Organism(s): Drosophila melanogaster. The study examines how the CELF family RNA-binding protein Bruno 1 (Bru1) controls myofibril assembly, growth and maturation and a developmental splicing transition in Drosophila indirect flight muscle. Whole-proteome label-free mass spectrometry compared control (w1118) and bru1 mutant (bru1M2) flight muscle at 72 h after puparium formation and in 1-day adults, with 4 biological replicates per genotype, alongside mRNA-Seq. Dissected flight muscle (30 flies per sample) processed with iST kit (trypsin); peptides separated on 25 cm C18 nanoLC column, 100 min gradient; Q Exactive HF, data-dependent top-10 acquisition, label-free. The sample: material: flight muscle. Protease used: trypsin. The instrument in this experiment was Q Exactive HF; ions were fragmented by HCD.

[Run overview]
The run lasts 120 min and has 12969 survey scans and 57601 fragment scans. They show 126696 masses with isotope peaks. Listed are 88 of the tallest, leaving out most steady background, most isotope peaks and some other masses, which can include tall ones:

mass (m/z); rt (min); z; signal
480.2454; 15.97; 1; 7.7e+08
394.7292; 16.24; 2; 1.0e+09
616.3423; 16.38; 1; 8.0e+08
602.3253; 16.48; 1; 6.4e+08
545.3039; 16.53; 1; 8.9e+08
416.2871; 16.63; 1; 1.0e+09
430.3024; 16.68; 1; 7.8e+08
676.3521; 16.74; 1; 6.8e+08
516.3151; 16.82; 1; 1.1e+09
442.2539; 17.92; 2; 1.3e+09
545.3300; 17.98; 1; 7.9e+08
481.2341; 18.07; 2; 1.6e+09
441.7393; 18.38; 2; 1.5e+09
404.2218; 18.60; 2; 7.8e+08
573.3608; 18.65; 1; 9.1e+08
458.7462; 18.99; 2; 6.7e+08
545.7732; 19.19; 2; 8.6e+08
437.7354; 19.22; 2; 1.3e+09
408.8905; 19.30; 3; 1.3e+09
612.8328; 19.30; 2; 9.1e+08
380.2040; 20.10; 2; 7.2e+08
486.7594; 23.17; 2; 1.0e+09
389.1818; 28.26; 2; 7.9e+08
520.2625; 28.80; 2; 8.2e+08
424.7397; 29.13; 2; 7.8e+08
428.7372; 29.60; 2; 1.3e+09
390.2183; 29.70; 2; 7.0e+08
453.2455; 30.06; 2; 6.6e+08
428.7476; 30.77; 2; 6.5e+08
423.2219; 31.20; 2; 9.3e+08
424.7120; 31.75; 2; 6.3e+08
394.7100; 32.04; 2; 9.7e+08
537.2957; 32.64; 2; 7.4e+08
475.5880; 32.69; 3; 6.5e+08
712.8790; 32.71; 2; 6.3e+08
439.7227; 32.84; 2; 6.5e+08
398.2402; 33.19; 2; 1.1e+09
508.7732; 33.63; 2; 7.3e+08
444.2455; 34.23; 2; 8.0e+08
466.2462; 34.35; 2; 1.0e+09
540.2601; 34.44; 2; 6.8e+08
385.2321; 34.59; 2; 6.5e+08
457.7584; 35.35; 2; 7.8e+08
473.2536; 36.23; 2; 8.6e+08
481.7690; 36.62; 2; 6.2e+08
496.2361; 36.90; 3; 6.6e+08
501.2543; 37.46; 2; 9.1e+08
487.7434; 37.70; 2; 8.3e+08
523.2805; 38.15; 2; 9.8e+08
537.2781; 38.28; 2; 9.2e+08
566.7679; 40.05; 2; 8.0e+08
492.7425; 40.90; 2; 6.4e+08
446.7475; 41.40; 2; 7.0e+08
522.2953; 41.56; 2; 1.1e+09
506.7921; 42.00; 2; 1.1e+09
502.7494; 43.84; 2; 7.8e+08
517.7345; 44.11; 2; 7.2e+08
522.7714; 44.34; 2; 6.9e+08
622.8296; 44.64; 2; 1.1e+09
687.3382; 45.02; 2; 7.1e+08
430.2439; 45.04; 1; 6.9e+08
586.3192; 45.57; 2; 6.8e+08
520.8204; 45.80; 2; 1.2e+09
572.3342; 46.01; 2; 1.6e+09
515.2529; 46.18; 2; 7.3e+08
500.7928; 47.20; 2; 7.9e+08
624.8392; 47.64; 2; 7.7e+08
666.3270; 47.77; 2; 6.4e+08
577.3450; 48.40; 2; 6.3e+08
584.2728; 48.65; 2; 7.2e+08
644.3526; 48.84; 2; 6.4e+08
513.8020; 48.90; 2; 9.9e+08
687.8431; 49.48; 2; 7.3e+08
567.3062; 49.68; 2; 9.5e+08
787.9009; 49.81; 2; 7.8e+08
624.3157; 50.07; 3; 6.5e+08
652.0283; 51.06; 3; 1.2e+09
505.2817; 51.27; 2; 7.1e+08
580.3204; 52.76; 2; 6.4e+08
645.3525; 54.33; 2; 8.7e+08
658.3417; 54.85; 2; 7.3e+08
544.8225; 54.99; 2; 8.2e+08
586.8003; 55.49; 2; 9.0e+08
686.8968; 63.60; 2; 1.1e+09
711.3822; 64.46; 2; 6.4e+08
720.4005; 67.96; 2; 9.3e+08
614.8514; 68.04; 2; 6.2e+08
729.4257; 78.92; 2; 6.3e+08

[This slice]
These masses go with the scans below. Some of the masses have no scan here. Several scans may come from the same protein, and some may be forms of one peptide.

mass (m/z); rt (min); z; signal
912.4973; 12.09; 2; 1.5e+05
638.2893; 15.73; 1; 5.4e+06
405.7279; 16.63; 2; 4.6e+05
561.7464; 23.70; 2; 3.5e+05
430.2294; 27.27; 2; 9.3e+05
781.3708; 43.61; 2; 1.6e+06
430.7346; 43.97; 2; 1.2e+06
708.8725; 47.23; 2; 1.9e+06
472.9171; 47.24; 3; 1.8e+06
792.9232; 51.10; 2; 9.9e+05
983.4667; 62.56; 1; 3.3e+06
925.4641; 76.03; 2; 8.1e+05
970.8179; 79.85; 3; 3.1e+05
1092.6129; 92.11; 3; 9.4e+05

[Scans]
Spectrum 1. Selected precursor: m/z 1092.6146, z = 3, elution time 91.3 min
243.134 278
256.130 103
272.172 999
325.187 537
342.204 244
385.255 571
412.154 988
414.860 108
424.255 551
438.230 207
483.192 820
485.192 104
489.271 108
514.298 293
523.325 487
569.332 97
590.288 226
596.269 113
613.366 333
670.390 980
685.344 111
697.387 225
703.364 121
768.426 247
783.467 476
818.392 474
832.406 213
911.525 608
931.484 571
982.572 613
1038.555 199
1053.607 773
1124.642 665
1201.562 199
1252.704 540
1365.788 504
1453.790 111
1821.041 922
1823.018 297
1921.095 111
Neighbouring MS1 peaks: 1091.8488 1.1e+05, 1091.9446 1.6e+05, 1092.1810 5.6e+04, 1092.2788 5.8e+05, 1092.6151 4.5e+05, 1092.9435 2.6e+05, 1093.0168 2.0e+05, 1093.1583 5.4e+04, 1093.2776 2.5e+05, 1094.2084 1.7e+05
Explained peaks: nothing assigned
Leading candidate: none found

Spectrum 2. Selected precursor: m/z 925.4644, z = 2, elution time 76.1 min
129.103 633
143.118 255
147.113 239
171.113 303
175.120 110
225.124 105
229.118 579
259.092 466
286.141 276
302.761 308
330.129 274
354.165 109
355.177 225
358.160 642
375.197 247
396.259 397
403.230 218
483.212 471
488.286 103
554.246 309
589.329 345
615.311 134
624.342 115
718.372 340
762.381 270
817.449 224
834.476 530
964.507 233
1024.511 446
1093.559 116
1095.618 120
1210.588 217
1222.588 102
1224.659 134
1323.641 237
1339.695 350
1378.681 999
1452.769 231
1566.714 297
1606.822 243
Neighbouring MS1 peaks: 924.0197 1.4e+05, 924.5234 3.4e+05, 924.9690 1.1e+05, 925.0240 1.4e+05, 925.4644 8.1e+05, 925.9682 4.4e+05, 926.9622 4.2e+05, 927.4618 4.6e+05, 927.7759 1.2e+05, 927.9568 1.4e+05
Explained peaks:
  147.113 y1 +K
  375.197 y3 +NN
  488.286 y4 +L
  589.329 y5 +T
  718.372 y6 +E
  817.449 y7 +V
  964.507 y8 +F
  1093.559 y9 +E
  1222.588 y10 +E
  1323.641 y11 +T
  1566.714 y14 +GDA
  171.113 b2 +GL
  129.103 y1-18
  143.118 a2
  286.141 int(LGD)
Leading candidate: GLLGDATEEFVETLNNK
Reliability: very strong

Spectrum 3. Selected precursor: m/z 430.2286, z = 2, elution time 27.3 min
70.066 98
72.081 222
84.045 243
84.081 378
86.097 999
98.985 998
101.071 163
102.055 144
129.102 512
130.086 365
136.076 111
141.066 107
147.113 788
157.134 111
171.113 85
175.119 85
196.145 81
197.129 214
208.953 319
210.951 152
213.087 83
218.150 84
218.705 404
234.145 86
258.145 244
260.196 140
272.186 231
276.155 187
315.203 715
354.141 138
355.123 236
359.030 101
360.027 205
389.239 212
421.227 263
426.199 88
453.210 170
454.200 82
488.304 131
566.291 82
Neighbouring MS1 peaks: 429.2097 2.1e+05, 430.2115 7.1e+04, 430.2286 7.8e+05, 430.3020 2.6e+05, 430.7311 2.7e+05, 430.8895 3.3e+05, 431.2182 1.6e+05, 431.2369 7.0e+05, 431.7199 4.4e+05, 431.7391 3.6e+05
Explained peaks:
  147.113 y1 +K
  276.155 y2 +E
  389.239 y3 +L
  488.304 y4 +V
  129.102 y1-18
  130.086 y1-17
  258.145 y2-18
  354.141 b4-18
  355.123 b4-17
  453.210 b5-18
  454.200 b5-17
  566.291 b6-18
  101.071 a1
  421.227 parent-18^2
  72.081 imm(V)
  84.045 imm(E-18)
  84.081 imm(K-17)
  86.097 imm(L/I)
  102.055 imm(E)
Leading candidate: QGADVLEK
Reliability: very strong

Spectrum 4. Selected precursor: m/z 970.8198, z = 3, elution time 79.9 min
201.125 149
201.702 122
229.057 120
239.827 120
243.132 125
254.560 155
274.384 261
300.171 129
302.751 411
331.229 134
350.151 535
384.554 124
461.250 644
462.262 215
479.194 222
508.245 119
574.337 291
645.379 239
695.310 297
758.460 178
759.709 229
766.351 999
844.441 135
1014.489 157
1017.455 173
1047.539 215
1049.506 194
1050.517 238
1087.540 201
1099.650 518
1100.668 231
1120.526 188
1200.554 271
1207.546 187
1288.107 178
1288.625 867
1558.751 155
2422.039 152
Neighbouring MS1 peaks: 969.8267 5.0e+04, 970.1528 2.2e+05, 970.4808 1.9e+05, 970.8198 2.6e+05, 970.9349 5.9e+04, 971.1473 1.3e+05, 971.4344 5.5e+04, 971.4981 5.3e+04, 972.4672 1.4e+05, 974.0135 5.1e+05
Explained peaks:
  461.250 y3 +WQK
  574.337 y4 +L
  645.379 y5 +A
  758.460 y6 +L
  1099.650 y9 +LEV
  695.310 b6
  766.351 b7 +A
  1049.506 b10 +PSV
  1120.526 b11 +A
  1017.455 b20-18^2
  1050.517 b10 isotope
Leading candidate: HQNSEVAPSVASSDDDGILEVLALWQK selected as M+2
Reliability: strong

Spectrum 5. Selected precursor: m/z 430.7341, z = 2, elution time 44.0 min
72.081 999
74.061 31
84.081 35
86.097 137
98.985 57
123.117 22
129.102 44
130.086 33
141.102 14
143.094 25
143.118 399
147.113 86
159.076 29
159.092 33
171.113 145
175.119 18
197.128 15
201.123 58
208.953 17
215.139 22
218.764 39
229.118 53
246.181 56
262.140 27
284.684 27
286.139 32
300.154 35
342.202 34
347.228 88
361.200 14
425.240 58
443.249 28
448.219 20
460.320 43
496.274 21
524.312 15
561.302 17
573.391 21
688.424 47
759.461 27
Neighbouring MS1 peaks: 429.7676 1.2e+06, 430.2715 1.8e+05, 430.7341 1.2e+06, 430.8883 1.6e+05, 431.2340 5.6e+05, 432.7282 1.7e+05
Explained peaks:
  147.113 y1 +K
  262.140 y2 +D
  448.219 y3 +W
  561.302 y4 +L
  171.113 b2 +AV
  300.154 b3 +E
  129.102 y1-18
  130.086 y1-17
  143.118 a2
  201.123 int(VE-28)
  229.118 int(VE)
  342.202 int(VEL)
  72.081 imm(V)
  84.081 imm(K-17)
  86.097 imm(L/I)
  159.092 imm(W)
Leading candidate: AVELWDK
Reliability: weak
Further peaks fit a co-eluting peptide: VADILTVK (2+, m/z 429.77): y2 246.181, b3 286.139, y3 347.228, y6 688.424, y7 759.461

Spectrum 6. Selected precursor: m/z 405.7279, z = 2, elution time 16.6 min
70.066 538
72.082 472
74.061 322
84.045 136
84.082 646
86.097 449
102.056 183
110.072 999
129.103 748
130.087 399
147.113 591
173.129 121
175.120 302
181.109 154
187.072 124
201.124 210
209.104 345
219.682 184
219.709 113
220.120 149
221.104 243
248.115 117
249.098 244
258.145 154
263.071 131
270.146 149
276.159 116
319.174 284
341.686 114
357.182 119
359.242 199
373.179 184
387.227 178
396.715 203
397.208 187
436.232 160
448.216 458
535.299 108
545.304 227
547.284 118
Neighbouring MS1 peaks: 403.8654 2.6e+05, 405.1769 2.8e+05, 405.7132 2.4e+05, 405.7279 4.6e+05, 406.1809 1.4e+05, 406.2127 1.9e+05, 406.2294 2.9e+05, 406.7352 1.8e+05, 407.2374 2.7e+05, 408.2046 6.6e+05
Explained peaks:
  147.113 y1 +K
  276.159 y2 +E
  209.104 b2 +HA
  436.232 b5 +VAG
  535.299 b6 +V
  129.103 y1-18
  130.087 y1-17
  258.145 y2-18
  181.109 a2
  72.082 imm(V)
  84.045 imm(E-18)
  84.082 imm(K-17)
  102.056 imm(E)
  110.072 imm(H)
Leading candidate: HAVAGVEK
Reliability: very strong

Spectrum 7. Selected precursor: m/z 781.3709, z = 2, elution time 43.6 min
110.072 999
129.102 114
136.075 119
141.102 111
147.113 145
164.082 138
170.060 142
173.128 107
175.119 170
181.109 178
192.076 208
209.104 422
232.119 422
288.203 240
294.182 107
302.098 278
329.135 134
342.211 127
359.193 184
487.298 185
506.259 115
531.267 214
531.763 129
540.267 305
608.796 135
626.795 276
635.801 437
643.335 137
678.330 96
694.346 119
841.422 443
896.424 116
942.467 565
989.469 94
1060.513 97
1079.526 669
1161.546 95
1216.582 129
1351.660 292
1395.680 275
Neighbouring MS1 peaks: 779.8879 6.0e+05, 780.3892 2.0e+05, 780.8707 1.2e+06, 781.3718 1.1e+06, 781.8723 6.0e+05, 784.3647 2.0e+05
Explained peaks:
  147.113 y1 +K
  643.335 y6
  989.469 y9 +MTN
  1060.513 y10 +A
  1161.546 y11 +T
  302.098 b3 +DAD
  129.102 y1-18
  841.422 y8-17
Leading candidate: DADVTAMTNPEQAAK
Reliability: strong

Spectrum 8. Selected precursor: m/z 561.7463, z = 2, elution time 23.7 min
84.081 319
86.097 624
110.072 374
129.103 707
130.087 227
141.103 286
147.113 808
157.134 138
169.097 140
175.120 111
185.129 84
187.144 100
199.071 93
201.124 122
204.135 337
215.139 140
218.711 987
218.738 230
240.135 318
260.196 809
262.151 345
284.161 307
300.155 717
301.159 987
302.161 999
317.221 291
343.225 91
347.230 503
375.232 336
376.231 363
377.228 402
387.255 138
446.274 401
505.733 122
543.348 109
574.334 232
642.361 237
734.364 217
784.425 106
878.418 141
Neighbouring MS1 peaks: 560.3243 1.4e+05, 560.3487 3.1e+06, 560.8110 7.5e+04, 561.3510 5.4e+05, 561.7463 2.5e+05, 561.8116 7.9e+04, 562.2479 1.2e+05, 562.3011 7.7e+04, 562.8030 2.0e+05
Explained peaks:
  175.120 y1 +R
  262.151 y2 +S
  375.232 y3 +L
  446.274 y4 +A
  574.334 y5 +Q
  734.364 y6 +C[Carbamidomethyl]
  878.418 y8 +GS
  86.097 imm(L/I)
Leading candidate: EDGSC[Carbamidomethyl]QALSR
Reliability: very strong

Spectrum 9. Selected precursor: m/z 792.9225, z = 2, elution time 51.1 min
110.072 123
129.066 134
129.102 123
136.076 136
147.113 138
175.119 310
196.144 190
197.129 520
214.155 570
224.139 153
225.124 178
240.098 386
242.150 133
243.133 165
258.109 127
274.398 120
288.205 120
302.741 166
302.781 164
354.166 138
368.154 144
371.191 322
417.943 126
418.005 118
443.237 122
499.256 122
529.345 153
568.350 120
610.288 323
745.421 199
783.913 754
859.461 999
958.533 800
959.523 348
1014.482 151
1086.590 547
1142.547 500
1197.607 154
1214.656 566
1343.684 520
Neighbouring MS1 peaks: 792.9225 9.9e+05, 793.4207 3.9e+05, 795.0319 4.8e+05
Explained peaks:
  175.119 y1 +R
  288.205 y2 +L
  529.345 y4 +LQ
  745.421 y6 +SE
  859.461 y7 +N
  958.533 y8 +V
  1086.590 y9 +Q
  1214.656 y10 +Q
  1343.684 y11 +E
  242.150 b2 +QL
  371.191 b3 +E
  499.256 b4 +Q
  1197.607 y10-17
  224.139 b2-18
  225.124 b2-17
  354.166 b3-17
  610.288 b5-17
  214.155 a2
  783.913 parent-18^2
  240.098 int(EQ-18)
  243.133 int(LE)
  258.109 int(EQ)
Leading candidate: QLEQQVNSELQLR
Reliability: very strong

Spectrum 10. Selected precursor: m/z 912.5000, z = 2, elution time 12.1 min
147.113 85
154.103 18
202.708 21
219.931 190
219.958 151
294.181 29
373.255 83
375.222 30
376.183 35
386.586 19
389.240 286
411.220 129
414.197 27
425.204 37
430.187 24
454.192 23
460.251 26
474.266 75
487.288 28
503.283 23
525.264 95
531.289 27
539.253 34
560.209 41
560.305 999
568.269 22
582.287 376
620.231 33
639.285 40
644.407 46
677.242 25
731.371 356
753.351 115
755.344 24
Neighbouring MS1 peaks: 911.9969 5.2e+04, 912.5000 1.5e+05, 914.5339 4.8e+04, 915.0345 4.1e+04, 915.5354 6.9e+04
Explained peaks: nothing assigned
Leading candidate: unknown

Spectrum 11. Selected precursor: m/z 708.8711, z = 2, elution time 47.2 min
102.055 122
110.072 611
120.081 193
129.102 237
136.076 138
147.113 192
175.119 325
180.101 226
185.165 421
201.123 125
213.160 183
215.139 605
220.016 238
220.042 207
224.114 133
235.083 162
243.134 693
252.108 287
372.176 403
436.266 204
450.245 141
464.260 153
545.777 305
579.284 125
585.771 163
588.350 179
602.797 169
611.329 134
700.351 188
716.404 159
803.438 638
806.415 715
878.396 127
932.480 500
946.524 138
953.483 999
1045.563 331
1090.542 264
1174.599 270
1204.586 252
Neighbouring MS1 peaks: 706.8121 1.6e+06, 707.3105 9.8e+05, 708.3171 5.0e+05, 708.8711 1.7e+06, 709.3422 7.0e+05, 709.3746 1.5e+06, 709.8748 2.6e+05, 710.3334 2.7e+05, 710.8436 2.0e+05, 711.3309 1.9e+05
Explained peaks:
  175.119 y1 +R
  588.350 y5
  716.404 y6 +Q
  803.438 y7 +S
  932.480 y8 +E
  1045.563 y9 +L
  1174.599 y10 +E
  243.134 b2 +LE
  372.176 b3 +E
  215.139 a2
  700.351 parent-17^2
  102.055 imm(E)
Leading candidate: LEELESQSVNLR
Reliability: very strong
Further peaks fit a co-eluting peptide: LVNHFVQEFQR (2+, m/z 708.87): b2 213.160, y3 450.245, b4 464.260, y4 579.284, b5 611.329, y6 806.415, y7 953.483, y8 1090.542, y9 1204.586

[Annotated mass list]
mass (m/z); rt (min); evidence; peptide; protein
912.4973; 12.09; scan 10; unknown; -
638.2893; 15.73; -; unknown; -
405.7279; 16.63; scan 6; HAVAGVEK; poe
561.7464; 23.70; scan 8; EDGSC[Carbamidomethyl]QALSR; poe
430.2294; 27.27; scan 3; QGADVLEK; Msp300
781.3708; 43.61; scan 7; DADVTAMTNPEQAAK; Msp300
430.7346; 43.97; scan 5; AVELWDK (uncertain); Msp300, if the peptide is right
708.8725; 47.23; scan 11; LEELESQSVNLR; Msp300
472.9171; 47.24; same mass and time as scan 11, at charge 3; LEELESQSVNLR; Msp300
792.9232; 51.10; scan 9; QLEQQVNSELQLR; Msp300
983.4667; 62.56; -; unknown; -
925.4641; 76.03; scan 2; GLLGDATEEFVETLNNK; poe
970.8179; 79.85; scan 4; HQNSEVAPSVASSDDDGILEVLALWQK selected as M+2; Msp300
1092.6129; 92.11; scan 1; unknown; -

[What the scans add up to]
- Scans 2, 6 and 8: 3 peptides of Protein purity of essence (poe, Q9VLT5). These scans cover residues 1854-1863, 2349-2356 and 4573-4589 of its 5322 residues.
- Scans 3, 4, 7, 9 and 11: 5 peptides of Muscle-specific protein 300 kDa (Msp300, M9MRD1). These scans cover residues 10687-10694, 11040-11066, 11422-11449 and 11669-11680 of its 12345 residues. Scan 5 may belong here too.